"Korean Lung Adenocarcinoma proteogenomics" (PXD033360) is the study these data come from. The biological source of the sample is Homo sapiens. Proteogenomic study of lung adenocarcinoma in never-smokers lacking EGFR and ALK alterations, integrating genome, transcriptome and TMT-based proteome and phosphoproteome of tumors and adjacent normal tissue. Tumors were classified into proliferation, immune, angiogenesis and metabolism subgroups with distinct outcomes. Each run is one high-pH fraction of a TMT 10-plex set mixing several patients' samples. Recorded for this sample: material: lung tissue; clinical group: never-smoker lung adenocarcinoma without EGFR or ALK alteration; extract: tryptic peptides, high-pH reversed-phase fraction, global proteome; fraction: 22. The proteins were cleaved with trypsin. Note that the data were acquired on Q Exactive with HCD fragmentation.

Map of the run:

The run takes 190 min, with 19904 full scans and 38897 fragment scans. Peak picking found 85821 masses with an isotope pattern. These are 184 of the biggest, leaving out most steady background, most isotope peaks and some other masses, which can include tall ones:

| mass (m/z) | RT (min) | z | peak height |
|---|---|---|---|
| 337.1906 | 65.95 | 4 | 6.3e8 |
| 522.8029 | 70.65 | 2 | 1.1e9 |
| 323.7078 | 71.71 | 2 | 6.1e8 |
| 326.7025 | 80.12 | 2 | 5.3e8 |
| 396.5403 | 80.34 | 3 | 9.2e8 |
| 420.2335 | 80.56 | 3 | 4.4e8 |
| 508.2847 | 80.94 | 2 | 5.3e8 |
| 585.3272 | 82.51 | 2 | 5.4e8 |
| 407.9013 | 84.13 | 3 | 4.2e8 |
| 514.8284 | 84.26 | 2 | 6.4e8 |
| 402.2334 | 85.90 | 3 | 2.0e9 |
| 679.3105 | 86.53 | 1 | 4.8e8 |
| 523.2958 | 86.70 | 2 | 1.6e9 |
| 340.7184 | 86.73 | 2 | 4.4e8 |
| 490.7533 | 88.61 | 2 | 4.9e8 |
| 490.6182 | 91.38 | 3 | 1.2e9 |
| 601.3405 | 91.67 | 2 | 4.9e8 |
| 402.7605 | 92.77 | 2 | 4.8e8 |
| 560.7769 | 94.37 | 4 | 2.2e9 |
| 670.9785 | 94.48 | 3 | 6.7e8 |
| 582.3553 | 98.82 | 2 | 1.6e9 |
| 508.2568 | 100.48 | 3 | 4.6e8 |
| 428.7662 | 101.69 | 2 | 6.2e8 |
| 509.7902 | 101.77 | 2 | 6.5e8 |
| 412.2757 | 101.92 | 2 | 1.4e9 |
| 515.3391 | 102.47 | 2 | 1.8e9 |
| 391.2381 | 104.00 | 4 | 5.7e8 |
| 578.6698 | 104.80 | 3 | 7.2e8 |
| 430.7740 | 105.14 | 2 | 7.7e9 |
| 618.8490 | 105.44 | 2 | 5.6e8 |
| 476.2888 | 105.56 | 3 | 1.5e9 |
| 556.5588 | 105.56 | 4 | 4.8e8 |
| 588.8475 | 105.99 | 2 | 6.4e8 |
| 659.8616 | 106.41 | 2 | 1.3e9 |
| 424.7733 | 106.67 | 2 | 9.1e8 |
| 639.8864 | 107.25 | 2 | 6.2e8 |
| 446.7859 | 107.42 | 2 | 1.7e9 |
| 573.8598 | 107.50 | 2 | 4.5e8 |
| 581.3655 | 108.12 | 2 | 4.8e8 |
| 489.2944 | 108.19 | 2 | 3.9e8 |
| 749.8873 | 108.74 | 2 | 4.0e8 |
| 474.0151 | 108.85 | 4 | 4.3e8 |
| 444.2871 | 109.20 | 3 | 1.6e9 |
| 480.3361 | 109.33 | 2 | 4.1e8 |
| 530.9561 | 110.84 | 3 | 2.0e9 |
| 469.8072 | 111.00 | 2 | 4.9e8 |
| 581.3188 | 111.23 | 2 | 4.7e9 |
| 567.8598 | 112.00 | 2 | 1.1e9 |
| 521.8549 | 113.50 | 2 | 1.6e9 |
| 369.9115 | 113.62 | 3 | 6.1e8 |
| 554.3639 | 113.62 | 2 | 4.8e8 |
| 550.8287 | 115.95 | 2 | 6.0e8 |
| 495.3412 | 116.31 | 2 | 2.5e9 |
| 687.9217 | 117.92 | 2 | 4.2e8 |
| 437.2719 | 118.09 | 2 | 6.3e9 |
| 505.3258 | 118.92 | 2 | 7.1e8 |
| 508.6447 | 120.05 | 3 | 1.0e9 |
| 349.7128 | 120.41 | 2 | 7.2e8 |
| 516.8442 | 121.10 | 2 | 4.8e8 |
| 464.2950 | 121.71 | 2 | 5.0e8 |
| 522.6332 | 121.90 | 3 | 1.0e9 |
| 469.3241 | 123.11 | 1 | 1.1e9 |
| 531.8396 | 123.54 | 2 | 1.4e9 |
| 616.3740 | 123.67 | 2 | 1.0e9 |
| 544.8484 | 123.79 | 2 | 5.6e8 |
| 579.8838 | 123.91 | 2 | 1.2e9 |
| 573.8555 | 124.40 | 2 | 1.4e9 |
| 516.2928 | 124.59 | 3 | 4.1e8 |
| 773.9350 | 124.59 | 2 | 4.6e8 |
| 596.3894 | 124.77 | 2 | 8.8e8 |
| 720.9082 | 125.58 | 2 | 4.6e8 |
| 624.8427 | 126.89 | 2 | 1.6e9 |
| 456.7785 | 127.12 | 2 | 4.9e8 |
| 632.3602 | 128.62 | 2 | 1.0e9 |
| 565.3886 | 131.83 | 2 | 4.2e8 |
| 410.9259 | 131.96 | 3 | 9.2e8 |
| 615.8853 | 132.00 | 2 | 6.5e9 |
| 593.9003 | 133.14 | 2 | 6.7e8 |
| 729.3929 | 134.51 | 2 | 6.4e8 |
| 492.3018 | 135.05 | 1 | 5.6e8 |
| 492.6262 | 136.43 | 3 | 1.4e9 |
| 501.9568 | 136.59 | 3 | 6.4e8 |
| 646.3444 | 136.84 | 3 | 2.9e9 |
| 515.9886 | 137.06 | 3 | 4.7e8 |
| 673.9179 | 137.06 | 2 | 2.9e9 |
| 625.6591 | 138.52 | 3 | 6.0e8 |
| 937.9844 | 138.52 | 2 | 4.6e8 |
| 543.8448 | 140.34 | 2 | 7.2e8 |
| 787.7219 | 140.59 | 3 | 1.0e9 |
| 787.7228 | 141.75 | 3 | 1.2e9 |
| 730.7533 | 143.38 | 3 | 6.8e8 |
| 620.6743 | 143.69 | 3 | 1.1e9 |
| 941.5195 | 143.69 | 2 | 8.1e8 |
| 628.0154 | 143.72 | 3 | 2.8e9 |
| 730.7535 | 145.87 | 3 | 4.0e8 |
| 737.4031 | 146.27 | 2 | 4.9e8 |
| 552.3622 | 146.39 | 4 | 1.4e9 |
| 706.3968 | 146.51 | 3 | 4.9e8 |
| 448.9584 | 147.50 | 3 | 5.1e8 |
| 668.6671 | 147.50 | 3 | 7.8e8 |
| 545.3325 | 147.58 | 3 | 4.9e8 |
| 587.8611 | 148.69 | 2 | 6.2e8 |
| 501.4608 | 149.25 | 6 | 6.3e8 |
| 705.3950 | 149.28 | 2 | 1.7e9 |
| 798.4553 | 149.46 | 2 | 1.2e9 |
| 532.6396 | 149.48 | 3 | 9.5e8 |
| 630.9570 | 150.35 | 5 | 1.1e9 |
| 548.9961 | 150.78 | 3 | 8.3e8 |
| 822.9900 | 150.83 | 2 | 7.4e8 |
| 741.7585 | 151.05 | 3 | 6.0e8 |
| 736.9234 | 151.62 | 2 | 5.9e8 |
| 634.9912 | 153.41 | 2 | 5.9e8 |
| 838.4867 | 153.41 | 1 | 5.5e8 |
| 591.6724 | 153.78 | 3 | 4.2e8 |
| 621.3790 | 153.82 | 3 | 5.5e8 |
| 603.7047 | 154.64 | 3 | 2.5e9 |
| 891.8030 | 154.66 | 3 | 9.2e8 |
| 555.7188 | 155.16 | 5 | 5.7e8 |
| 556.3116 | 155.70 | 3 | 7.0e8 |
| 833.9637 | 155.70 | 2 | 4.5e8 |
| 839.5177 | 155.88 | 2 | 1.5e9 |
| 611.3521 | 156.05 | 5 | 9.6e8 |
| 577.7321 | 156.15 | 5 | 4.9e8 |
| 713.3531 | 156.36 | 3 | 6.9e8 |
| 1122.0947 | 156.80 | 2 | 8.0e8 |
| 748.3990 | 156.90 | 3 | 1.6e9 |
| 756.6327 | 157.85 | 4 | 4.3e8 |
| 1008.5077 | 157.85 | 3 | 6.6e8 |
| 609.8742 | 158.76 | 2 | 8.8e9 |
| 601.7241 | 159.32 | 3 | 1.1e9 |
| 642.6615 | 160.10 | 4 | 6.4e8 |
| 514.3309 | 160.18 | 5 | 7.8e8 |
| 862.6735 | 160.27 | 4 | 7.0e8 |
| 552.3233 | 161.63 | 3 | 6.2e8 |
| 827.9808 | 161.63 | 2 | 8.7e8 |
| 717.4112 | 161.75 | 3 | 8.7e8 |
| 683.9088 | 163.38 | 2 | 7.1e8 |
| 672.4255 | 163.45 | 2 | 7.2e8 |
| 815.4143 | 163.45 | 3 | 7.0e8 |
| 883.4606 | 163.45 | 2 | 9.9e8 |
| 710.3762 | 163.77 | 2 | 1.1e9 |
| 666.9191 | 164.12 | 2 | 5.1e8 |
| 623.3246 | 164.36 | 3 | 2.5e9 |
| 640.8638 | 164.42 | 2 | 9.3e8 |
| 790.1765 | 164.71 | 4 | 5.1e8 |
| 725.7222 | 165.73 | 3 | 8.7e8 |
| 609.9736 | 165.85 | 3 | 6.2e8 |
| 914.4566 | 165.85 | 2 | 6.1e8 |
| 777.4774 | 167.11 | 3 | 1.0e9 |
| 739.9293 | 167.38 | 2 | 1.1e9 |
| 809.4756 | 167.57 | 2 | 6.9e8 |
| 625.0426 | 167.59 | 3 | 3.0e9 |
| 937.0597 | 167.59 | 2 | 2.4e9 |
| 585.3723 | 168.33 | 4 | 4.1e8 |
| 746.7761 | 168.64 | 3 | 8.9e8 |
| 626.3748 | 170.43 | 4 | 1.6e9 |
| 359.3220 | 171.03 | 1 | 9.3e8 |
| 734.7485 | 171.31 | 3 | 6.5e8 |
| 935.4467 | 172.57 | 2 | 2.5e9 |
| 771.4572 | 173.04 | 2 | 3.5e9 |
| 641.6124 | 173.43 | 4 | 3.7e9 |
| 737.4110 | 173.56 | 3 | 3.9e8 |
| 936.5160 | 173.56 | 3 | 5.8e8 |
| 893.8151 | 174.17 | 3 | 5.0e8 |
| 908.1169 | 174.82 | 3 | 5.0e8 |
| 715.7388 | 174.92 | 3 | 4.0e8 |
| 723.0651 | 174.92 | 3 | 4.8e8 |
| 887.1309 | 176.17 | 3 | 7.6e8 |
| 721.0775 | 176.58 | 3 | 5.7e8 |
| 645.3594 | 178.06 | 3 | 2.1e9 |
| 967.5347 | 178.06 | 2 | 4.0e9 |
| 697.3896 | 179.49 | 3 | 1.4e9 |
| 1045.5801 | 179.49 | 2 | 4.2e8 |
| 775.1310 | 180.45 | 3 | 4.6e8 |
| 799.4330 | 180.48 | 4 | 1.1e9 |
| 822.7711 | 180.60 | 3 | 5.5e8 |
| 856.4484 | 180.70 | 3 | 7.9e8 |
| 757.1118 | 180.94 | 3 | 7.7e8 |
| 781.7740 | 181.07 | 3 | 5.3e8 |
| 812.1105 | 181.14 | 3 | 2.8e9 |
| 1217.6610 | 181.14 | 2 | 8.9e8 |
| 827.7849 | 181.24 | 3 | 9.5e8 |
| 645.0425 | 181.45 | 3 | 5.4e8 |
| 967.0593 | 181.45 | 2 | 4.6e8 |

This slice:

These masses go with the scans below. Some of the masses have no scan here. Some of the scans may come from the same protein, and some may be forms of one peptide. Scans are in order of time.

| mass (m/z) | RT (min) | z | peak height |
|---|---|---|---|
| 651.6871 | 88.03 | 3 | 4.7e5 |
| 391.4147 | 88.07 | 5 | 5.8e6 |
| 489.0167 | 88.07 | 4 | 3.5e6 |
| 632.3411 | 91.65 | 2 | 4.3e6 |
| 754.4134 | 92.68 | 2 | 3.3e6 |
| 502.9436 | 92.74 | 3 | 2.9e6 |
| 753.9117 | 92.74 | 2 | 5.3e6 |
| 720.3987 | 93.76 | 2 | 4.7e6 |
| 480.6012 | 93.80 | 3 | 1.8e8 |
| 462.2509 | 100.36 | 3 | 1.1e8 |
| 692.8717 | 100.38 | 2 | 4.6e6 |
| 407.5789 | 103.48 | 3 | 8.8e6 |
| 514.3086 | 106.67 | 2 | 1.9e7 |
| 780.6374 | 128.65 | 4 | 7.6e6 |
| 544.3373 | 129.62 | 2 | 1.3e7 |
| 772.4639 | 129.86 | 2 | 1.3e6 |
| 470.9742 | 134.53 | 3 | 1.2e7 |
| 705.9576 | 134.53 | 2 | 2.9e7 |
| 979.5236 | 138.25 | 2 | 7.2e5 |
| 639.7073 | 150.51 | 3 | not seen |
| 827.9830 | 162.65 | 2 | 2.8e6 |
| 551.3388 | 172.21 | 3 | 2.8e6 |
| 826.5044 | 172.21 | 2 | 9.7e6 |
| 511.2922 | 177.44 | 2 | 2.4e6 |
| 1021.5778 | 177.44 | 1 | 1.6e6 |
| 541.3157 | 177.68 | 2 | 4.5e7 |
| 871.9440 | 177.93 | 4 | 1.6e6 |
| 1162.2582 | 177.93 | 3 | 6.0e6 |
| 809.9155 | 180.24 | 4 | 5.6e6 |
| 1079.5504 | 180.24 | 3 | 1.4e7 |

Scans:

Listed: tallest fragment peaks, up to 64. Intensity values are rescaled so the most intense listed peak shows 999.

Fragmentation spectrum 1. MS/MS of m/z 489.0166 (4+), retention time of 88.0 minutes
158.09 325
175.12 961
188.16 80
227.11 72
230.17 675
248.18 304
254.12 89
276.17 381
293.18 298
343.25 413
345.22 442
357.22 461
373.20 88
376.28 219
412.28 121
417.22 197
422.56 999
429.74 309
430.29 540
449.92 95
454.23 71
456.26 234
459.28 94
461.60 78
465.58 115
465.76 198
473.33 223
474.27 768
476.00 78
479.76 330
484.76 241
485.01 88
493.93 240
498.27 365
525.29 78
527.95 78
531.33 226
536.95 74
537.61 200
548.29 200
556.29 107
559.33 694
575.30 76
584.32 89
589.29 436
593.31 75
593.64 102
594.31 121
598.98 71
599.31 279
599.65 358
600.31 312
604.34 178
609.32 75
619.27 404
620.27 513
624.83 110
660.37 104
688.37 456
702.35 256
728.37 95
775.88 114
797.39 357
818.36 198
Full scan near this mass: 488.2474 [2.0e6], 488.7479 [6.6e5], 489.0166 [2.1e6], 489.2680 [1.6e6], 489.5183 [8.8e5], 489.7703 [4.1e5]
What each peak is: 175.12 y1 | 345.22 y3 | 474.27 y4 | 589.29 y5 | 373.20 y6 2+ | 429.74 y7 2+ | 498.27 y8 2+ | 422.56 y10 3+ | 465.58 y11 3+ | 537.61 y13 3+ | 343.25 b1 | 430.29 b2 | 559.33 b3 | 688.37 b4 | 479.76 b6 2+ | 548.29 b7 2+ | 493.93 b10 3+ | 536.95 b11 3+ | 158.09 y1-NH3 | 456.26 y4-H2O | 728.37 y6-NH3 | 624.83 y10-NH3 2+ | 797.39 y13-NH3 2+ | 412.28 b2-H2O | 531.33 a3 | 660.37 a4 | 484.76 precursor-NH3 4+ | 230.17 cleaved tag | 485.01 precursor-NH3 4+ isotope
Peptide: [+229.1629]-LSEENRHLRDEGLR
How sure: firm
From: Vesicle-associated membrane protein-associated protein A (VAPA, Q9P0L0)

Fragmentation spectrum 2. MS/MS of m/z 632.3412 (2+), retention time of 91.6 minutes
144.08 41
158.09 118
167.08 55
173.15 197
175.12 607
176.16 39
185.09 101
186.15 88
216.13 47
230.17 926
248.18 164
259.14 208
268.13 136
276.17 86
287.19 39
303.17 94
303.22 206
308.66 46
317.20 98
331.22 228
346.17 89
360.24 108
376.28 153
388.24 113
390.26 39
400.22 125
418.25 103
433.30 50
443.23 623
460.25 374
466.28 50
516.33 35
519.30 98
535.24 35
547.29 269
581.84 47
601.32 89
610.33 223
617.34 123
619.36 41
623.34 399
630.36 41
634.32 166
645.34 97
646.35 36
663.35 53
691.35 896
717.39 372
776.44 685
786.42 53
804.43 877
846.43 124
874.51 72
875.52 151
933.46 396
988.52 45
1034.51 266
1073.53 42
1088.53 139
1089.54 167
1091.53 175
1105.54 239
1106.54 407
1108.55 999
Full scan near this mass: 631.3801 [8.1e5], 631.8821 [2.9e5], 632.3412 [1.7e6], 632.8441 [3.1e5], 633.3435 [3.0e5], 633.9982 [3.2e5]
What each peak is: 175.12 y1 | 276.17 y2 | 460.25 y4 | 630.36 y6 | 717.39 y7 | 846.43 y8 | 933.46 y9 | 331.22 b1 | 418.25 b2 | 547.29 b3 | 634.32 b4 | 691.35 b5 | 804.43 b6 | 988.52 b8 | 158.09 y1-NH3 | 259.14 y2-NH3 | 346.17 y3-NH3 | 443.23 y4-NH3 | 786.42 b6-H2O | 303.22 a1 | 390.26 a2 | 519.30 a3 | 663.35 a5 | 776.44 a6 | 623.34 precursor-H2O 2+ | 167.08 int. PS-H2O | 185.09 int. PS | 230.17 cleaved tag
Peptide: [+229.1629]-TSESGLPSTR
How sure: firm
From: Coagulation factor XI (F11, P03951)

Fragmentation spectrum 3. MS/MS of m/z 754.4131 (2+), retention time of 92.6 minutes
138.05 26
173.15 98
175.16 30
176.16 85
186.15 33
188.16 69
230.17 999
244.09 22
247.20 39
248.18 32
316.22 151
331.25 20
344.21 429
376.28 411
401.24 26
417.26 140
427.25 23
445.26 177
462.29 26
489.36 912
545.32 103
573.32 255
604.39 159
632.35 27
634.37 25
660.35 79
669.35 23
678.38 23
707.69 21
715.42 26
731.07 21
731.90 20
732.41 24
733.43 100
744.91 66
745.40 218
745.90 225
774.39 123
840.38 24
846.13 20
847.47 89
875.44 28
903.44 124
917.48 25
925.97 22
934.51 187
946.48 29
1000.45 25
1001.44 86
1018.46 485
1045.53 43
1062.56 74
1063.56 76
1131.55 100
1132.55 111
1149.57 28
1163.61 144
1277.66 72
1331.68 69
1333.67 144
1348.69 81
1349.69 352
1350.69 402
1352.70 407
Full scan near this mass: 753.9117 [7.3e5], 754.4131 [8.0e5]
What each peak is: 376.28 y1 | 489.36 y2 | 604.39 y3 | 733.43 y4 | 847.47 y5 | 934.51 y6 | 1062.56 y7 | 1163.61 y8 | 344.21 b1 | 445.26 b2 | 573.32 b3 | 660.35 b4 | 774.39 b5 | 903.44 b6 | 1018.46 b7 | 1131.55 b8 | 715.42 y4-H2O | 917.48 y6-NH3 | 1045.53 y7-NH3 | 427.25 b2-H2O | 1000.45 b7-H2O | 1001.44 b7-NH3 | 316.22 a1 | 417.26 a2 | 545.32 a3 | 632.35 a4 | 875.44 a6 | 744.91 precursor-H2O 2+ | 745.40 precursor-NH3 2+ | 244.09 int. NE | 230.17 cleaved tag | 745.90 precursor-NH3 2+ isotope | 1063.56 y7 isotope | 1132.55 b8 isotope
Peptide: [+229.1629]-NTQSNEDLK[+229.1629] with an M+1 precursor
How sure: firm
From: Golgin subfamily A member 2 (GOLGA2, Q08379)

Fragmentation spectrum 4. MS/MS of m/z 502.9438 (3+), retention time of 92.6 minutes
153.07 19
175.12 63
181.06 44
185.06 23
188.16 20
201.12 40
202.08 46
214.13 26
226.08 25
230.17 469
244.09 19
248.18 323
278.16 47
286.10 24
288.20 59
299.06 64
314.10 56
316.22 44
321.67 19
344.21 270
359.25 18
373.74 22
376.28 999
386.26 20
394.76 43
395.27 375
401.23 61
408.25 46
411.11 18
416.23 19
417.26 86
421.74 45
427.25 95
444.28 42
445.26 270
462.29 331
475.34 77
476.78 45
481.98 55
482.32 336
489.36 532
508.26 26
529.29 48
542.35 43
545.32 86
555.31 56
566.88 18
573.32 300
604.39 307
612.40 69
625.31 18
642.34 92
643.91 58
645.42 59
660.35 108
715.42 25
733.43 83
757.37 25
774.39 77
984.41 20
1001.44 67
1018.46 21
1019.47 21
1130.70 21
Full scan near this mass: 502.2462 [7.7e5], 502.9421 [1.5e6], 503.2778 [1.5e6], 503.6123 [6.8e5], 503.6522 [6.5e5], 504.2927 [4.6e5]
What each peak is: 376.28 y1 | 489.36 y2 | 604.39 y3 | 733.43 y4 | 344.21 b1 | 445.26 b2 | 573.32 b3 | 660.35 b4 | 774.39 b5 | 1018.46 b7 | 359.25 y1-NH3 | 715.42 y4-H2O | 427.25 b2-H2O | 555.31 b3-H2O | 642.34 b4-H2O | 757.37 b5-NH3 | 1001.44 b7-NH3 | 316.22 a1 | 417.26 a2 | 545.32 a3 | 202.08 int. SN | 226.08 int. NE-H2O | 244.09 int. NE | 230.17 cleaved tag | 1019.47 b7 isotope
Peptide: [+229.1629]-NTQSNEDLK[+229.1629]
How sure: firm
From: Golgin subfamily A member 2 (GOLGA2, Q08379)

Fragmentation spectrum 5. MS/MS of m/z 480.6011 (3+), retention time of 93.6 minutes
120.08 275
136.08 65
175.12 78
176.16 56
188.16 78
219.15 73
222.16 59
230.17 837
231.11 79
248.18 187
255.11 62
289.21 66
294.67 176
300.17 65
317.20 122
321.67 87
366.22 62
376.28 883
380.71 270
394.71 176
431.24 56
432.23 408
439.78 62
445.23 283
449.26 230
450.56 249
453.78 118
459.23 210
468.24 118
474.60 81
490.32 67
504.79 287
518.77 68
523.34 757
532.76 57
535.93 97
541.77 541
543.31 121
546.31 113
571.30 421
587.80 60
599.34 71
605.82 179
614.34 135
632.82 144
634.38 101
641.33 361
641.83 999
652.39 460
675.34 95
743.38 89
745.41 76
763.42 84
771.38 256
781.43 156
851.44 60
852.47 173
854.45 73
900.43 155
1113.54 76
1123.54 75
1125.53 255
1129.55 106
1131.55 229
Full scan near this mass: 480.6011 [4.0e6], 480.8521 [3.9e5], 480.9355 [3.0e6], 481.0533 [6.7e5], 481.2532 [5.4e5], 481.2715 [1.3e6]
What each peak is: 376.28 y1 | 523.34 y2 | 652.39 y3 | 781.43 y4 | 852.47 y5 | 504.79 y6 2+ | 317.20 b1 | 432.23 b2 | 294.67 b3 2+ | 394.71 b5 2+ | 459.23 b6 2+ | 532.76 b7 2+ | 634.38 y3-H2O | 763.42 y4-H2O | 571.30 b3-NH3 | 321.67 b4-NH3 2+ | 771.38 b5-NH3 | 900.43 b6-NH3 | 289.21 a1 | 474.60 precursor-H2O 3+ | 120.08 imm F | 230.17 cleaved tag
Peptide: [+229.1629]-SDRAEEFK[+229.1629]
How sure: firm
From: Peroxiredoxin-1 (PRDX1, Q06830)

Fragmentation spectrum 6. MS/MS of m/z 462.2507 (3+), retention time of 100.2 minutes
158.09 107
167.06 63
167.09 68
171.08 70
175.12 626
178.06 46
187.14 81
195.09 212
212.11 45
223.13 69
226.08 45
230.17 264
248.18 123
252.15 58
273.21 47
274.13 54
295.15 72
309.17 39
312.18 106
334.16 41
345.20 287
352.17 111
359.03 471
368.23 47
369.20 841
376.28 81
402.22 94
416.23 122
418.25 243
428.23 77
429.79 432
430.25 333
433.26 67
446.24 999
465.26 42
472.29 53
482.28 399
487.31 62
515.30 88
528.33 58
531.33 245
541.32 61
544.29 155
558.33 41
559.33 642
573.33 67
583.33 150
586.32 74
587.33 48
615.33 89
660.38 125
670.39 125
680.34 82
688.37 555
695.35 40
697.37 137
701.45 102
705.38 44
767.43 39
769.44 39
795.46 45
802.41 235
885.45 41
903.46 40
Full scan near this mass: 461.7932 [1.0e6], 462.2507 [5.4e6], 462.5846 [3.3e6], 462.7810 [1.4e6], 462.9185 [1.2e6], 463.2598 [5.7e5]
What each peak is: 175.12 y1 | 312.18 y2 | 369.20 y3 | 482.28 y4 | 583.33 y5 | 697.37 y6 | 345.20 b1 | 446.24 b2 | 559.33 b3 | 688.37 b4 | 802.41 b5 | 903.46 b6 | 158.09 y1-NH3 | 295.15 y2-NH3 | 352.17 y3-NH3 | 465.26 y4-NH3 | 680.34 y6-NH3 | 428.23 b2-H2O | 541.32 b3-H2O | 885.45 b6-H2O | 418.25 a2 | 531.33 a3 | 660.38 a4 | 167.09 int. GH-CO | 195.09 int. GH | 230.17 cleaved tag
Peptide: [+229.1629]-DTLENTIGHR
How sure: firm
From: Enoyl-CoA delta isomerase 1, mitochondrial (ECI1, P42126)

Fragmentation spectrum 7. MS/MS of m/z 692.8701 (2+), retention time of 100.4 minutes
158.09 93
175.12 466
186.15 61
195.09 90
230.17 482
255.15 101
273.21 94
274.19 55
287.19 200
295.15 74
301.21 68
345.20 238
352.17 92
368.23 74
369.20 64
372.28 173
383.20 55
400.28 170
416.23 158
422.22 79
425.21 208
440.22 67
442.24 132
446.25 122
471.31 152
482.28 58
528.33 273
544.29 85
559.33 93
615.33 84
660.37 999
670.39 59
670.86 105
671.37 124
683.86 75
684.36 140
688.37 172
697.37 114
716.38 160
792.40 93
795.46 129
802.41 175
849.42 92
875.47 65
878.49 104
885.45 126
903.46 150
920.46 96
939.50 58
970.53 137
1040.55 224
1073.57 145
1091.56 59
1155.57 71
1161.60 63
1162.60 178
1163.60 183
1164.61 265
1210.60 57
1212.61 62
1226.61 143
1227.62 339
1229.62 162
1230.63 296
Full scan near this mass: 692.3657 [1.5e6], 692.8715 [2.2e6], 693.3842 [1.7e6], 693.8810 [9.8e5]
Same neutral mass as scan 6, in a different charge state and at about the same time. Shared peaks include scan 6's b3, b4, b5, b6, y1, y3, y4 and y6.
What each peak is: 175.12 y1 | 369.20 y3 | 482.28 y4 | 697.37 y6 | 939.50 y8 | 1040.55 y9 | 345.20 b1 | 446.25 b2 | 559.33 b3 | 688.37 b4 | 802.41 b5 | 903.46 b6 | 1073.57 b8 | 158.09 y1-NH3 | 295.15 y2-NH3 | 352.17 y3-NH3 | 885.45 b6-H2O | 875.47 a6 | 683.86 precursor-H2O 2+ | 684.36 precursor-NH3 2+ | 230.17 cleaved tag
Peptide: [+229.1629]-DTLENTIGHR
How sure: firm
From: Enoyl-CoA delta isomerase 1, mitochondrial (ECI1, P42126)

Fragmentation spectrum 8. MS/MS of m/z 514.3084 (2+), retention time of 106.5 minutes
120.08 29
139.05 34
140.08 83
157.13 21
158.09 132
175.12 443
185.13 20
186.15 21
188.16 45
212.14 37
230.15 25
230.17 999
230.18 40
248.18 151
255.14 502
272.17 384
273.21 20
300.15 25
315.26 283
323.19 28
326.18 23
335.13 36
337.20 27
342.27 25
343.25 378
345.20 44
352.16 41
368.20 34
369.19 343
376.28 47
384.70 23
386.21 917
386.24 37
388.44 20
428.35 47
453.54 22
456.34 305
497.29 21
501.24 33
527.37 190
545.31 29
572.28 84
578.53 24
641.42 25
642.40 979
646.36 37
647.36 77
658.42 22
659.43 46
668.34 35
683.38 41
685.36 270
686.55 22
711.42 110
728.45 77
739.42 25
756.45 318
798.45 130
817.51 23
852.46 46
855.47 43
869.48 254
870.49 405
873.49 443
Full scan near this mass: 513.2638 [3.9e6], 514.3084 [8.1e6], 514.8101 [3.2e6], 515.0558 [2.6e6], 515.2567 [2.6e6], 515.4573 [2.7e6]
What each peak is: 175.12 y1 | 272.17 y2 | 386.21 y3 | 501.24 y4 | 572.28 y5 | 685.36 y6 | 343.25 b1 | 456.34 b2 | 527.37 b3 | 642.40 b4 | 756.45 b5 | 158.09 y1-NH3 | 255.14 y2-NH3 | 368.20 y3-H2O | 369.19 y3-NH3 | 668.34 y6-NH3 | 739.42 b5-NH3 | 315.26 a1 | 428.35 a2 | 728.45 a5 | 157.13 int. LA-CO | 185.13 int. LA | 300.15 int. LAD | 230.17 cleaved tag
Peptide: [+229.1629]-ILADNPR
How sure: firm
From: Enoyl-CoA delta isomerase 1, mitochondrial (ECI1, P42126)

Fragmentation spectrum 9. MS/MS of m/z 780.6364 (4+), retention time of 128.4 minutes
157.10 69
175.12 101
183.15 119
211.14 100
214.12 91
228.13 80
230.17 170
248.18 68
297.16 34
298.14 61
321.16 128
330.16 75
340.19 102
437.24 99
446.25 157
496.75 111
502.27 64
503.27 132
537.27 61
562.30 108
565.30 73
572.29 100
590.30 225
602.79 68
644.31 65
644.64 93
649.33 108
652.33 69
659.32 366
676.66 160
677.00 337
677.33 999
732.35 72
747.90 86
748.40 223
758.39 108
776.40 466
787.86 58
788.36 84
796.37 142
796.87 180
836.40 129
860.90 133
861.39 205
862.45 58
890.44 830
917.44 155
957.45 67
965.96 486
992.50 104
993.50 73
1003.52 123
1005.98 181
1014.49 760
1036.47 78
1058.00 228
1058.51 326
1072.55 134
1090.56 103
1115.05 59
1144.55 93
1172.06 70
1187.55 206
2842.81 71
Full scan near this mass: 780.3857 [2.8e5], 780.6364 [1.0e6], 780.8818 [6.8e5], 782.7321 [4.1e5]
What each peak is: 175.12 y1 | 836.40 y7 | 992.50 y8 | 496.75 y8 2+ | 602.79 y10 2+ | 652.33 y11 2+ | 732.35 y12 2+ | 796.37 y13 2+ | 860.90 y14 2+ | 917.44 y15 2+ | 965.96 y16 2+ | 644.31 y16 3+ | 1014.49 y17 2+ | 676.66 y17 3+ | 1058.00 y18 2+ | 446.25 b2 | 503.27 b3 | 590.30 b4 | 677.33 b5 | 776.40 b6 | 890.44 b7 | 1003.52 b8 | 1090.56 b9 | 1187.55 y10-NH3 | 787.86 y13-NH3 2+ | 957.45 y16-NH3 2+ | 1005.98 y17-NH3 2+ | 572.29 b4-H2O | 659.32 b5-H2O | 758.39 b6-H2O | 1072.55 b9-H2O | 562.30 a4 | 649.33 a5 | 748.40 a6 | 862.45 a7 | 183.15 int. PL-CO | 211.14 int. PL | 214.12 int. VN | 228.13 int. NL | 340.19 int. PLE | 437.24 int. PPLE | 565.30 int. PPLEQ | 230.17 cleaved tag | 644.64 y16 3+ isotope | 677.00 y17 3+ isotope | 788.36 y13-NH3 2+ isotope | 796.87 y13 2+ isotope | 861.39 y14 2+ isotope | 1058.51 y18 2+ isotope
Peptide: [+229.1629]-SEGSSVNLSPPLEQC[+57.0215]VPDRGQQYQGR with an M+2 precursor
How sure: firm
From: Prothrombin (F2, P00734)

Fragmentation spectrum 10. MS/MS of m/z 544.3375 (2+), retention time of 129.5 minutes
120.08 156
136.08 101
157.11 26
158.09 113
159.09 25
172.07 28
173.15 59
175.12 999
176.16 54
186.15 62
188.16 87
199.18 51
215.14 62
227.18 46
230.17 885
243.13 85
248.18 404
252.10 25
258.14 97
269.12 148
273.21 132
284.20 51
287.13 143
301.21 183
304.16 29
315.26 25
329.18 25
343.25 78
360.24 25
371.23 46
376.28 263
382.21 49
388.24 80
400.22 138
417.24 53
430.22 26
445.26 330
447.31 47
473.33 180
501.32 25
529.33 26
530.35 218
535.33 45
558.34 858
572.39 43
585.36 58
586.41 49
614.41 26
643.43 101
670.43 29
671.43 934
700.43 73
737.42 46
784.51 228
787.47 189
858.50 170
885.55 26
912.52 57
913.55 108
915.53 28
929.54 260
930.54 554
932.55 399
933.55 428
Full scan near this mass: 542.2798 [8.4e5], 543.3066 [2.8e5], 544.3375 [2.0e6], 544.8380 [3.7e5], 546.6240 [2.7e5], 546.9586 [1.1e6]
What each peak is: 175.12 y1 | 304.16 y2 | 417.24 y3 | 700.43 y6 | 787.47 y7 | 301.21 b1 | 388.24 b2 | 445.26 b3 | 558.34 b4 | 671.43 b5 | 784.51 b6 | 913.55 b7 | 157.11 y1-H2O | 158.09 y1-NH3 | 287.13 y2-NH3 | 400.22 y3-NH3 | 273.21 a1 | 360.24 a2 | 530.35 a4 | 643.43 a5 | 535.33 precursor-H2O 2+ | 199.18 int. LL-CO | 215.14 int. LE-CO | 227.18 int. LL | 243.13 int. LE | 258.14 int. SGL | 284.20 int. GLL | 371.23 int. SGLL | 230.17 cleaved tag
Peptide: [+229.1629]-ASGLLLER
How sure: firm
From: Methyltransferase-like 26 (METTL26, Q96S19)

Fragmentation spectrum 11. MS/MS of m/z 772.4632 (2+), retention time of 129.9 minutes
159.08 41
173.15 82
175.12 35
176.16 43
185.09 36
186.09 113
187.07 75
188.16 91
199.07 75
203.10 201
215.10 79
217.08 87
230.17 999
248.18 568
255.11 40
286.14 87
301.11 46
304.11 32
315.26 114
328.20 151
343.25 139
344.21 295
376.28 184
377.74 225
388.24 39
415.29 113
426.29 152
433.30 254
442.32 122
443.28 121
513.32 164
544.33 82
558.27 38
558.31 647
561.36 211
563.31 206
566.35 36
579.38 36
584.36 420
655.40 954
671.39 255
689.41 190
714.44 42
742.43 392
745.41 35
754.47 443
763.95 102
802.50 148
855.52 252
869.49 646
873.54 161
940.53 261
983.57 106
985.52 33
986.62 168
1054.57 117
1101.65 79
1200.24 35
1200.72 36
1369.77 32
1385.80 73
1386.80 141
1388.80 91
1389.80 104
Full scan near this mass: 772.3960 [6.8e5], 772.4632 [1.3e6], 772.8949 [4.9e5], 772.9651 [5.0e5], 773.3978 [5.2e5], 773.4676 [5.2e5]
What each peak is: 376.28 y1 | 433.30 y2 | 561.36 y3 | 689.41 y4 | 802.50 y5 | 873.54 y6 | 986.62 y7 | 1101.65 y8 | 1200.72 y9 | 344.21 b1 | 443.28 b2 | 558.31 b3 | 671.39 b4 | 742.43 b5 | 855.52 b6 | 983.57 b7 | 544.33 y3-NH3 | 415.29 a2 | 714.44 a5 | 763.95 precursor-NH3 2+ | 230.17 cleaved tag
Peptide: [+229.1629]-NVDLAIQQGK[+229.1629]
How sure: firm
From: DmX-like protein 1 (DMXL1, Q9Y485)

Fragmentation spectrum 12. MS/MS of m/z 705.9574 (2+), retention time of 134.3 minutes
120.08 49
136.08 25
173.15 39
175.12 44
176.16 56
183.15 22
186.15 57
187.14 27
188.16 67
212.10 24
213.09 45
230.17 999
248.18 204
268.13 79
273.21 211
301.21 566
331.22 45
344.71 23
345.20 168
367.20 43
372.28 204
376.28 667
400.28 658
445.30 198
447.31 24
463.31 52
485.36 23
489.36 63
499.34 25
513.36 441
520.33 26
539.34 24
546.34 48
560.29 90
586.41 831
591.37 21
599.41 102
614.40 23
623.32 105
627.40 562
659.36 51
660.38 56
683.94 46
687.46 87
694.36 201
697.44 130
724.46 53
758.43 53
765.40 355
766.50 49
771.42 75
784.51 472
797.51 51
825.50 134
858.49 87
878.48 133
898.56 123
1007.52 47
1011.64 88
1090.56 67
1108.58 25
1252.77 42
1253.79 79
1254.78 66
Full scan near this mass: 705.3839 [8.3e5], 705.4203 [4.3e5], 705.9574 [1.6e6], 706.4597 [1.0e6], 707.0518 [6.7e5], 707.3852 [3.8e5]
What each peak is: 376.28 y1 | 489.36 y2 | 586.41 y3 | 687.46 y4 | 784.51 y5 | 898.56 y6 | 1011.64 y7 | 301.21 b1 | 400.28 b2 | 513.36 b3 | 627.40 b4 | 724.46 b5 | 825.50 b6 | 766.50 y5-H2O | 273.21 a1 | 372.28 a2 | 485.36 a3 | 599.41 a4 | 797.51 a6 | 697.44 precursor-NH3 2+ | 212.10 int. NP | 230.17 cleaved tag
Peptide: [+229.1629]-AVLNPTPIK[+229.1629]
How sure: firm
From: Rho-related GTP-binding protein RhoG (RHOG, P84095)

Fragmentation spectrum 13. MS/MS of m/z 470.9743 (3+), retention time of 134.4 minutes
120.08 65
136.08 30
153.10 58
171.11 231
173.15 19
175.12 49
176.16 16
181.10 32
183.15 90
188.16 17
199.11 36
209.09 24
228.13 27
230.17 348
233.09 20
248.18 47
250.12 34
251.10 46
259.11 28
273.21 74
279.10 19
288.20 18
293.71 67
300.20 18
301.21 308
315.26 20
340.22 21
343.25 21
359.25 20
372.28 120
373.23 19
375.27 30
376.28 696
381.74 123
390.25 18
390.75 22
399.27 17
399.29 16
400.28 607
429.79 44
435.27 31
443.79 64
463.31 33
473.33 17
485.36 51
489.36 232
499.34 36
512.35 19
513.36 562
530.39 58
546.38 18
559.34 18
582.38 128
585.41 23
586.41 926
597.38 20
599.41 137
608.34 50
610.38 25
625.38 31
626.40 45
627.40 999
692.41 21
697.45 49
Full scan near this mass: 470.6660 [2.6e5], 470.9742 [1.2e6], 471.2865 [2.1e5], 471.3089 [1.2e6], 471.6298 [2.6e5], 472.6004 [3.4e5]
Same neutral mass as scan 12, at another charge and at about the same time. Recurring here: that scan's b1, b2, b3, b4, y1, y2 and y3.
What each peak is: 376.28 y1 | 489.36 y2 | 586.41 y3 | 293.71 y3 2+ | 301.21 b1 | 400.28 b2 | 513.36 b3 | 627.40 b4 | 359.25 y1-NH3 | 610.38 b4-NH3 | 273.21 a1 | 372.28 a2 | 485.36 a3 | 599.41 a4 | 171.11 int. PT-CO | 181.10 int. PT-H2O | 199.11 int. PT | 228.13 int. LN | 230.17 cleaved tag
Peptide: [+229.1629]-AVLNPTPIK[+229.1629]
How sure: firm
From: Rho-related GTP-binding protein RhoG (RHOG, P84095)

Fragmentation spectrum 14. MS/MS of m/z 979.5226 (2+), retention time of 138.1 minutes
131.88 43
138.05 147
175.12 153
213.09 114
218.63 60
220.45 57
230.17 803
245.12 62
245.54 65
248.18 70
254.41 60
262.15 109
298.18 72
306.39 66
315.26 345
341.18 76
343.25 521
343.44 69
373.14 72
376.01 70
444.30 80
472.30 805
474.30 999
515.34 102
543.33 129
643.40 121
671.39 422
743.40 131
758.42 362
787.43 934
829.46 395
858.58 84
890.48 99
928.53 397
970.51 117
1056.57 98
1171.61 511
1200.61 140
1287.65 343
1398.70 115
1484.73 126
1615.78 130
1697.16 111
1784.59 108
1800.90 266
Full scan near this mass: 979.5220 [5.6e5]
What each peak is: 175.12 y1 | 262.15 y2 | 474.30 y4 | 787.43 y7 | 1200.61 y11 | 1287.65 y12 | 1615.78 y15 | 343.25 b1 | 472.30 b2 | 543.33 b3 | 671.39 b4 | 758.42 b5 | 829.46 b6 | 928.53 b7 | 1171.61 b9 | 1484.73 b12 | 245.12 y2-NH3 | 315.26 a1 | 444.30 a2 | 515.34 a3 | 643.40 a4 | 970.51 precursor-H2O 2+ | 213.09 int. PD | 230.17 cleaved tag
Peptide: [+229.1629]-LEAQSAVQDTPDIVSR
How sure: firm
From: Phosphofurin acidic cluster sorting protein 2 (PACS2, Q86VP3)

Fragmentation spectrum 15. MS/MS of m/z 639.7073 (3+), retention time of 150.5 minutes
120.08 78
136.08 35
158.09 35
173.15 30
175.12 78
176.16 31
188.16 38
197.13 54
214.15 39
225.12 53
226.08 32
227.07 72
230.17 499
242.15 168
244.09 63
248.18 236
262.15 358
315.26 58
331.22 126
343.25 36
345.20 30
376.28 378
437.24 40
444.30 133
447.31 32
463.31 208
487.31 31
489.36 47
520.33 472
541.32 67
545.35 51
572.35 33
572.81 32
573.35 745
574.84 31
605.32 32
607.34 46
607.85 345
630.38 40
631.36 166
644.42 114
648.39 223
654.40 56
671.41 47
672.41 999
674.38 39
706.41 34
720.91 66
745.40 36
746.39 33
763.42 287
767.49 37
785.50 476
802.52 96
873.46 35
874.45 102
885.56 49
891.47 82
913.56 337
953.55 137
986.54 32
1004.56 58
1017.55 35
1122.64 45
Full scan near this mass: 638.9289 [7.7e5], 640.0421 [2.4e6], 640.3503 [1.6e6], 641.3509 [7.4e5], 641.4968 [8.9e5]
What each peak is: 376.28 y1 | 463.31 y2 | 520.33 y3 | 648.39 y4 | 763.42 y5 | 891.47 y6 | 1004.56 y7 | 331.22 b1 | 444.30 b2 | 573.35 b3 | 672.41 b4 | 785.50 b5 | 913.56 b6 | 630.38 y4-H2O | 631.36 y4-NH3 | 745.40 y5-H2O | 746.39 y5-NH3 | 873.46 y6-H2O | 874.45 y6-NH3 | 437.24 y6-H2O 2+ | 986.54 y7-H2O | 654.40 b4-H2O | 767.49 b5-H2O | 545.35 a3 | 644.42 a4 | 885.56 a6 | 214.15 int. LQ-CO | 242.15 int. LQ | 244.09 int. QD | 230.17 cleaved tag
Peptide: [+229.1629]-TIEVLQLQDQGSK[+229.1629]
How sure: firm
From: Large ribosomal subunit protein mL48 (MRPL48, Q96GC5)

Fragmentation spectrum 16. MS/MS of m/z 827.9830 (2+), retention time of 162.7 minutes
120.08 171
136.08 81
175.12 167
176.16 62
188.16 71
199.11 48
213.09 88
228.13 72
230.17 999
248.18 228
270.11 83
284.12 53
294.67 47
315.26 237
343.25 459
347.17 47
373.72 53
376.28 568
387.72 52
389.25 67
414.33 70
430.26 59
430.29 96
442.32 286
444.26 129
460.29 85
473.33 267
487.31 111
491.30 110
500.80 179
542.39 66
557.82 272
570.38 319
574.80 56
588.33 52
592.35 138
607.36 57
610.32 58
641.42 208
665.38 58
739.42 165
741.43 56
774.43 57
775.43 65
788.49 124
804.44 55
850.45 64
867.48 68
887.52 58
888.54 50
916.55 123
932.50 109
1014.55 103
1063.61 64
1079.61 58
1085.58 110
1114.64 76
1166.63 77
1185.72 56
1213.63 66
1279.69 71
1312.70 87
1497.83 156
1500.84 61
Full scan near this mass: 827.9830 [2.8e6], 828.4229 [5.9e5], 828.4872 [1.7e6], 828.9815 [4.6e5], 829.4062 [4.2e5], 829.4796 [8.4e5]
What each peak is: 376.28 y1 | 491.30 y2 | 592.35 y3 | 739.42 y4 | 867.48 y5 | 1014.55 y6 | 1085.58 y7 | 1312.70 y9 | 343.25 b1 | 442.32 b2 | 570.38 b3 | 641.42 b4 | 788.49 b5 | 916.55 b6 | 1063.61 b7 | 1279.69 b9 | 850.45 y5-NH3 | 315.26 a1 | 414.33 a2 | 542.39 a3 | 228.13 int. VQ | 347.17 int. QAF | 120.08 imm F | 230.17 cleaved tag
Peptide: [+229.1629]-LVQAFQFTDK[+229.1629]
How sure: firm
From: Peroxiredoxin-1 (PRDX1, Q06830)

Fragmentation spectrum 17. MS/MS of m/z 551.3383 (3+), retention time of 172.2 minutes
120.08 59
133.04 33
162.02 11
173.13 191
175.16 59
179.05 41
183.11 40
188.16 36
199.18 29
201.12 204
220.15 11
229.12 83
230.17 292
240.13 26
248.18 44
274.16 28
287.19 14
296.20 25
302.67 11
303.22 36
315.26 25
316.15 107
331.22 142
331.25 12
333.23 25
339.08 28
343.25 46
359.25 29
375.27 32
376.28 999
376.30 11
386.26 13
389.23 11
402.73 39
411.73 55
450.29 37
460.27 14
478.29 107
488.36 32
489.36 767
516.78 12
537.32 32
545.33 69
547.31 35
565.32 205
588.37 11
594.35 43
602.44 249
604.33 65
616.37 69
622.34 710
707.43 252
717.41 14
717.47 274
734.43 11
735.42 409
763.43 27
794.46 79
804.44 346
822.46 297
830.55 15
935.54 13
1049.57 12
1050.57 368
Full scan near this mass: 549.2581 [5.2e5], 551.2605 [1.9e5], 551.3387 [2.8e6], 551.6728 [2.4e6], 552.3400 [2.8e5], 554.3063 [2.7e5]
What each peak is: 376.28 y1 | 489.36 y2 | 602.44 y3 | 717.47 y4 | 830.55 y5 | 331.22 b1 | 478.29 b2 | 565.32 b3 | 622.34 b4 | 735.42 b5 | 822.46 b6 | 935.54 b7 | 1050.57 b8 | 359.25 y1-NH3 | 460.27 b2-H2O | 547.31 b3-H2O | 604.33 b4-H2O | 717.41 b5-H2O | 804.44 b6-H2O | 303.22 a1 | 450.29 a2 | 537.32 a3 | 594.35 a4 | 707.43 a5 | 794.46 a6 | 173.13 int. LS-CO | 183.11 int. LS-H2O | 201.12 int. LS | 229.12 int. LD | 316.15 int. SLD | 120.08 imm F | 230.17 cleaved tag
Peptide: [+229.1629]-TFSGLSLDLLK[+229.1629]
How sure: firm
From: Caprin-2 (CAPRIN2, Q6IMN6)

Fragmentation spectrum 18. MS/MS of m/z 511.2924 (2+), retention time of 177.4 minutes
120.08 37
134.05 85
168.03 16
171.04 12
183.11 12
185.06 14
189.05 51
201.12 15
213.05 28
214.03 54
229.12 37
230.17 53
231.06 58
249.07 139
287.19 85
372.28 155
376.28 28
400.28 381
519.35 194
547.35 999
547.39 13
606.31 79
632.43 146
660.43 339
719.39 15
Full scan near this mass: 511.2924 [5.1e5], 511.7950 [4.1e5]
What each peak is: 134.05 y1 | 249.07 y2 | 287.19 b1 | 400.28 b2 | 547.35 b3 | 660.43 b4 | 231.06 y2-H2O | 372.28 a2 | 519.35 a3 | 632.43 a4 | 201.12 int. ID-CO | 229.12 int. ID | 120.08 imm F | 230.17 cleaved tag
Peptide: [+229.1629]-GLFIIDD
How sure: firm
From: Peroxiredoxin-1 (PRDX1, Q06830) (or a close relative)

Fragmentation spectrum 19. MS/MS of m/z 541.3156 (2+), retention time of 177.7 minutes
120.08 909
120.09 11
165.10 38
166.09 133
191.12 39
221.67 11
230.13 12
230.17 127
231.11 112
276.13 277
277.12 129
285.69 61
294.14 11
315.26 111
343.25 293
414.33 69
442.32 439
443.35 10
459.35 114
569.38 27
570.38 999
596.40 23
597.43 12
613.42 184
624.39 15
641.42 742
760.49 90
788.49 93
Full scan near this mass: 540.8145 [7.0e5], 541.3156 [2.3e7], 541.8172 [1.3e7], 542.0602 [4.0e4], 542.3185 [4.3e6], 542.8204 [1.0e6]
Compared with scan 16, the neutral mass is about 573.33 Da lighter. The peaks in common include that scan's b1, b2, b3, b4 and b5. Shifted by that mass: that scan's y4 to 166.09 (y1 here), y5 to 294.14 (y2 here).
What each peak is: 166.09 y1 | 294.14 y2 | 343.25 b1 | 442.32 b2 | 570.38 b3 | 641.42 b4 | 788.49 b5 | 276.13 y2-H2O | 277.12 y2-NH3 | 624.39 b4-NH3 | 315.26 a1 | 414.33 a2 | 613.42 a4 | 760.49 a5 | 120.08 imm F | 230.17 cleaved tag
Peptide: [+229.1629]-LVQAFQF
How sure: firm
From: Peroxiredoxin-1 (PRDX1, Q06830)

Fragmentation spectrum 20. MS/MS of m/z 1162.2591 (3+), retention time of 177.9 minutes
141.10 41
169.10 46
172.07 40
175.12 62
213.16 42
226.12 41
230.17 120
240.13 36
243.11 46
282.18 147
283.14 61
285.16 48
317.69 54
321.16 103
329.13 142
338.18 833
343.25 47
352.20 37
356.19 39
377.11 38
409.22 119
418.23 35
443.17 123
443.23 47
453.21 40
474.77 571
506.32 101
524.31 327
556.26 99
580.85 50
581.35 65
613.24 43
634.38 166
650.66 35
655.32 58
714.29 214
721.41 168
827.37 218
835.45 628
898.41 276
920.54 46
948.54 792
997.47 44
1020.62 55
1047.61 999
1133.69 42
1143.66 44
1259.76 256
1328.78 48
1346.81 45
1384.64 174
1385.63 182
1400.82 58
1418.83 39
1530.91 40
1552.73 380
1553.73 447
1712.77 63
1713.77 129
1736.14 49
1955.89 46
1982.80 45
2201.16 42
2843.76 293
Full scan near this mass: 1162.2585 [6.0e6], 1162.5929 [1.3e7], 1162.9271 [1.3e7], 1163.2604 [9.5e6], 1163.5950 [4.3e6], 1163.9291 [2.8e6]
What each peak is: 175.12 y1 | 338.18 y2 | 453.21 y3 | 613.24 y4 | 714.29 y5 | 827.37 y6 | 898.41 y7 | 997.47 y8 | 1384.64 y12 | 1552.73 y14 | 1712.77 y15 | 343.25 b1 | 506.32 b2 | 634.38 b3 | 721.41 b4 | 835.45 b5 | 948.54 b6 | 1047.61 b7 | 1259.76 b9 | 1530.91 b12 | 321.16 y2-NH3 | 1143.66 b8-NH3 | 1328.78 b10-H2O | 920.54 a6 | 141.10 int. PA-CO | 169.10 int. PA | 172.07 int. NG | 213.16 int. LV | 226.12 int. PAG | 243.11 int. NGA | 283.14 int. PAGG | 285.16 int. ING | 329.13 int. AC[+57.0215]P | 356.19 int. AING | 377.11 int. TC[+57.0215]D | 443.17 int. PAGGC[+57.0215] | 443.23 int. QSNL | 556.26 int. PAGGC[+57.0215]L | 230.17 cleaved tag | 1385.63 y12 isotope | 1553.73 y14 isotope
Peptide: [+229.1629]-LYQSNLVLVSAINGAC[+57.0215]PAGGC[+57.0215]LVALTC[+57.0215]DYR
How sure: firm
From: Enoyl-CoA delta isomerase 1, mitochondrial (ECI1, P42126)

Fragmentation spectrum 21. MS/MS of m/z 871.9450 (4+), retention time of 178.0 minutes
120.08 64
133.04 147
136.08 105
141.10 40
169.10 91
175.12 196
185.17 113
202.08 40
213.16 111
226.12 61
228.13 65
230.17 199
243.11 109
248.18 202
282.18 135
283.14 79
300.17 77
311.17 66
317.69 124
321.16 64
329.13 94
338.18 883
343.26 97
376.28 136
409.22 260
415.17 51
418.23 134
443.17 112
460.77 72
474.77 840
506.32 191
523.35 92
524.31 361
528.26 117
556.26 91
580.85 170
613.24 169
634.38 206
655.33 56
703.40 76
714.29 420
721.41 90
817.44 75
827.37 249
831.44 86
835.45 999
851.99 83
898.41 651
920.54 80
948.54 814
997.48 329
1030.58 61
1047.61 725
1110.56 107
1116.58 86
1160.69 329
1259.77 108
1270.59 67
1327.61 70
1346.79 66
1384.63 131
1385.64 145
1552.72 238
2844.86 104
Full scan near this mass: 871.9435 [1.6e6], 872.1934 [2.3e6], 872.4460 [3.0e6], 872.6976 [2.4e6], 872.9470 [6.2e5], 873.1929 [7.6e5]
The same neutral mass as scan 20, in a different charge state and at about the same time. Shared peaks include that scan's y2, y4, y5, y6, y7, y8, y12 and y14.
What each peak is: 175.12 y1 | 338.18 y2 | 613.24 y4 | 714.29 y5 | 827.37 y6 | 898.41 y7 | 997.48 y8 | 1110.56 y9 | 1270.59 y10 | 1327.61 y11 | 1384.63 y12 | 1552.72 y14 | 343.26 b1 | 506.32 b2 | 634.38 b3 | 721.41 b4 | 835.45 b5 | 948.54 b6 | 1047.61 b7 | 1160.69 b8 | 1259.77 b9 | 1346.79 b10 | 321.16 y2-NH3 | 703.40 b4-H2O | 817.44 b5-H2O | 1030.58 b7-NH3 | 920.54 a6 | 141.10 int. PA-CO | 169.10 int. PA | 185.17 int. LV-CO | 202.08 int. SN | 213.16 int. LV | 226.12 int. PAG | 228.13 int. NL | 243.11 int. NGA | 283.14 int. PAGG | 329.13 int. AC[+57.0215]P | 443.17 int. PAGGC[+57.0215] | 556.26 int. PAGGC[+57.0215]L | 133.04 imm C(cam) | 136.08 imm Y | 230.17 cleaved tag | 1385.64 y12 isotope
Peptide: [+229.1629]-LYQSNLVLVSAINGAC[+57.0215]PAGGC[+57.0215]LVALTC[+57.0215]DYR
How sure: firm
From: Enoyl-CoA delta isomerase 1, mitochondrial (ECI1, P42126)

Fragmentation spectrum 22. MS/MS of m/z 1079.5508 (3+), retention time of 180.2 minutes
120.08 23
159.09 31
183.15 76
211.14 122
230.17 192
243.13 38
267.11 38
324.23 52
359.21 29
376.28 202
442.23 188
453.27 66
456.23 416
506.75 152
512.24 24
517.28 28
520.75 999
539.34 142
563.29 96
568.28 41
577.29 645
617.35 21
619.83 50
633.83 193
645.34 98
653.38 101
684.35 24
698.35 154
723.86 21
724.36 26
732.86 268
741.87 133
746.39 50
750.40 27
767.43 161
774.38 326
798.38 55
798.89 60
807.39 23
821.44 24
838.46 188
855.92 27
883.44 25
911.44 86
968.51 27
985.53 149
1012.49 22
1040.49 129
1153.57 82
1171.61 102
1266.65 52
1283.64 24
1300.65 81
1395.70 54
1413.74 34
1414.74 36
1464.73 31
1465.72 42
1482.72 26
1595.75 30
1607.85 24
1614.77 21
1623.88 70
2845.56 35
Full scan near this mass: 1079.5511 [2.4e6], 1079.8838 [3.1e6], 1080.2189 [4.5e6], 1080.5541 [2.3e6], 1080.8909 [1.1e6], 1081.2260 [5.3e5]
What each peak is: 376.28 y1 | 539.34 y2 | 653.38 y3 | 767.43 y4 | 838.46 y5 | 985.53 y6 | 1171.61 y7 | 1300.65 y8 | 1413.74 y9 | 1623.88 y11 | 359.21 b1 | 517.28 b3 | 645.34 b4 | 774.38 b5 | 911.44 b6 | 456.23 b6 2+ | 1040.49 b7 | 520.75 b7 2+ | 1153.57 b8 | 577.29 b8 2+ | 1266.65 b9 | 633.83 b9 2+ | 1395.70 b10 | 698.35 b10 2+ | 1482.72 b11 | 741.87 b11 2+ | 807.39 b12 2+ | 855.92 b13 2+ | 750.40 y4-NH3 | 821.44 y5-NH3 | 968.51 y6-NH3 | 512.24 b7-NH3 2+ | 568.28 b8-H2O 2+ | 1464.73 b11-H2O | 732.86 b11-H2O 2+ | 1595.75 b12-H2O | 798.38 b12-H2O 2+ | 617.35 a4 | 746.39 a5 | 1012.49 a7 | 183.15 int. PL-CO | 211.14 int. PL | 243.13 int. EL | 267.11 int. EH | 324.23 int. PLL | 453.27 int. PLLE | 120.08 imm F | 159.09 imm W | 230.17 cleaved tag | 798.89 b12-H2O 2+ isotope | 1414.74 y9 isotope | 1465.72 b11-H2O isotope
Peptide: [+229.1629]-ETGQEHELIESMPLLEWFANNYK[+229.1629]
How sure: firm
From: Eukaryotic peptide chain release factor subunit 1 (ETF1, P62495)

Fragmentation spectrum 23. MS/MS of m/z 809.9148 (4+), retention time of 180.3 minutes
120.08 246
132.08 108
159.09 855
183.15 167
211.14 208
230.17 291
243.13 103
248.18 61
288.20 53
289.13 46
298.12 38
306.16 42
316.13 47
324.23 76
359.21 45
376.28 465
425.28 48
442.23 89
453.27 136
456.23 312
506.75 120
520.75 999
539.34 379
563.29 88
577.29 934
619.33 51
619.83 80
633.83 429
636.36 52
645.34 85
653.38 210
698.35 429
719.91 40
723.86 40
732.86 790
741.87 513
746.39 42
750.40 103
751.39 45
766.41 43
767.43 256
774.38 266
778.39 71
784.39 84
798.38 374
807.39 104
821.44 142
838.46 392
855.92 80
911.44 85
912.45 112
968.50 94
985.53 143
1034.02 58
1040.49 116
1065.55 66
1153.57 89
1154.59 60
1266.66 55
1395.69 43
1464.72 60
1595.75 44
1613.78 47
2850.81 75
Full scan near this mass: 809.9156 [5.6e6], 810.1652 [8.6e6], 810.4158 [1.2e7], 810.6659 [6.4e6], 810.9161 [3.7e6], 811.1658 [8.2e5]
Same neutral mass as scan 22, at another charge and at about the same time. The peaks in common include scan 22's b12 2+, b13 2+, y1, y2, y3, y4, y5 and y6.
What each peak is: 376.28 y1 | 539.34 y2 | 653.38 y3 | 767.43 y4 | 838.46 y5 | 985.53 y6 | 359.21 b1 | 645.34 b4 | 774.38 b5 | 911.44 b6 | 456.23 b6 2+ | 1040.49 b7 | 520.75 b7 2+ | 1153.57 b8 | 577.29 b8 2+ | 1266.66 b9 | 633.83 b9 2+ | 1395.69 b10 | 698.35 b10 2+ | 741.87 b11 2+ | 1613.78 b12 | 807.39 b12 2+ | 855.92 b13 2+ | 912.45 b14 2+ | 636.36 y3-NH3 | 750.40 y4-NH3 | 821.44 y5-NH3 | 968.50 y6-NH3 | 1154.59 y7-NH3 | 1034.02 y15-NH3 2+ | 1464.72 b11-H2O | 732.86 b11-H2O 2+ | 1595.75 b12-H2O | 798.38 b12-H2O 2+ | 746.39 a5 | 183.15 int. PL-CO | 211.14 int. PL | 243.13 int. EL | 298.12 int. EW-H2O | 316.13 int. EW | 324.23 int. PLL | 453.27 int. PLLE | 120.08 imm F | 159.09 imm W | 230.17 cleaved tag
Peptide: [+229.1629]-ETGQEHELIESMPLLEWFANNYK[+229.1629]
How sure: firm
From: Eukaryotic peptide chain release factor subunit 1 (ETF1, P62495)

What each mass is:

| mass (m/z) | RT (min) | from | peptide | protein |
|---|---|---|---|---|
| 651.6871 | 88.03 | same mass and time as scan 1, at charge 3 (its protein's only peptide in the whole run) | [+229.1629]-LSEENRHLRDEGLR | VAPA (rests on one peptide) |
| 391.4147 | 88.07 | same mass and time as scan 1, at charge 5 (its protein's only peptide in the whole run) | [+229.1629]-LSEENRHLRDEGLR | VAPA (rests on one peptide) |
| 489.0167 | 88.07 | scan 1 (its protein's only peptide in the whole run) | [+229.1629]-LSEENRHLRDEGLR | VAPA (rests on one peptide) |
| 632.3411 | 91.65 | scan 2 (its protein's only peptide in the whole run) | [+229.1629]-TSESGLPSTR | F11 (rests on one peptide) |
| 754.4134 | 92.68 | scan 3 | [+229.1629]-NTQSNEDLK[+229.1629] with an M+1 precursor | GOLGA2 |
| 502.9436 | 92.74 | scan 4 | [+229.1629]-NTQSNEDLK[+229.1629] | GOLGA2 |
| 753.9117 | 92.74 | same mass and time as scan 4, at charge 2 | [+229.1629]-NTQSNEDLK[+229.1629] | GOLGA2 |
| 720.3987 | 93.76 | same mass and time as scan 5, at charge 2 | [+229.1629]-SDRAEEFK[+229.1629] | PRDX1 |
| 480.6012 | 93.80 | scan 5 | [+229.1629]-SDRAEEFK[+229.1629] | PRDX1 |
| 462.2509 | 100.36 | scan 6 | [+229.1629]-DTLENTIGHR | ECI1 |
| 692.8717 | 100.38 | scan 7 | [+229.1629]-DTLENTIGHR | ECI1 |
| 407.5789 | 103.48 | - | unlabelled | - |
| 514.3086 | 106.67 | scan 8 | [+229.1629]-ILADNPR | ECI1 |
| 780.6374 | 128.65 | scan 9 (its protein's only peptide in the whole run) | [+229.1629]-SEGSSVNLSPPLEQC[+57.0215]VPDRGQQYQGR with an M+2 precursor | F2 (rests on one peptide) |
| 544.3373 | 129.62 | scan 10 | [+229.1629]-ASGLLLER | METTL26 |
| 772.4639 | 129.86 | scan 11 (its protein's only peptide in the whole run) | [+229.1629]-NVDLAIQQGK[+229.1629] | DMXL1 (rests on one peptide) |
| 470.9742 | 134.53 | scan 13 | [+229.1629]-AVLNPTPIK[+229.1629] | RHOG |
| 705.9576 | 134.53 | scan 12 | [+229.1629]-AVLNPTPIK[+229.1629] | RHOG |
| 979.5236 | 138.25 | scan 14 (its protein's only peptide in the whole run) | [+229.1629]-LEAQSAVQDTPDIVSR | PACS2 (rests on one peptide) |
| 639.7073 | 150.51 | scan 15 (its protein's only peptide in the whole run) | [+229.1629]-TIEVLQLQDQGSK[+229.1629] | MRPL48 (rests on one peptide) |
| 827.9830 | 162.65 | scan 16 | [+229.1629]-LVQAFQFTDK[+229.1629] | PRDX1 |
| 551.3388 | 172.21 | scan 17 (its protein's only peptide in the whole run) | [+229.1629]-TFSGLSLDLLK[+229.1629] | CAPRIN2 (rests on one peptide) |
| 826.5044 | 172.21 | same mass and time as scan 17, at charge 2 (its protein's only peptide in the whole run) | [+229.1629]-TFSGLSLDLLK[+229.1629] | CAPRIN2 (rests on one peptide) |
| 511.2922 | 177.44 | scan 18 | [+229.1629]-GLFIIDD | PRDX1 (or a close relative) |
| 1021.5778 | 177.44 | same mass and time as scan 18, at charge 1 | [+229.1629]-GLFIIDD | PRDX1 (or a close relative) |
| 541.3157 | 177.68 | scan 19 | [+229.1629]-LVQAFQF | PRDX1 |
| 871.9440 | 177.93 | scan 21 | [+229.1629]-LYQSNLVLVSAINGAC[+57.0215]PAGGC[+57.0215]LVALTC[+57.0215]DYR | ECI1 |
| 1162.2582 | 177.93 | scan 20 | [+229.1629]-LYQSNLVLVSAINGAC[+57.0215]PAGGC[+57.0215]LVALTC[+57.0215]DYR | ECI1 |
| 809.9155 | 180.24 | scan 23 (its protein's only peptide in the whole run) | [+229.1629]-ETGQEHELIESMPLLEWFANNYK[+229.1629] | ETF1 (rests on one peptide) |
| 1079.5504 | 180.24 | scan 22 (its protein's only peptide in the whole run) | [+229.1629]-ETGQEHELIESMPLLEWFANNYK[+229.1629] | ETF1 (rests on one peptide) |

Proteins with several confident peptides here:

- Scans 5, 16, 18 and 19: 4 peptides of Peroxiredoxin-1 (PRDX1, Q06830). These scans cover residues 60-67, 129-135 and 159-168 of its 199 residues. 1 of the peptides could also come from a close relative.
- Scans 6, 7, 8, 20 and 21: 3 peptides of Enoyl-CoA delta isomerase 1, mitochondrial (ECI1, P42126). These scans cover residues 135-171 and 191-200 of its 302 residues.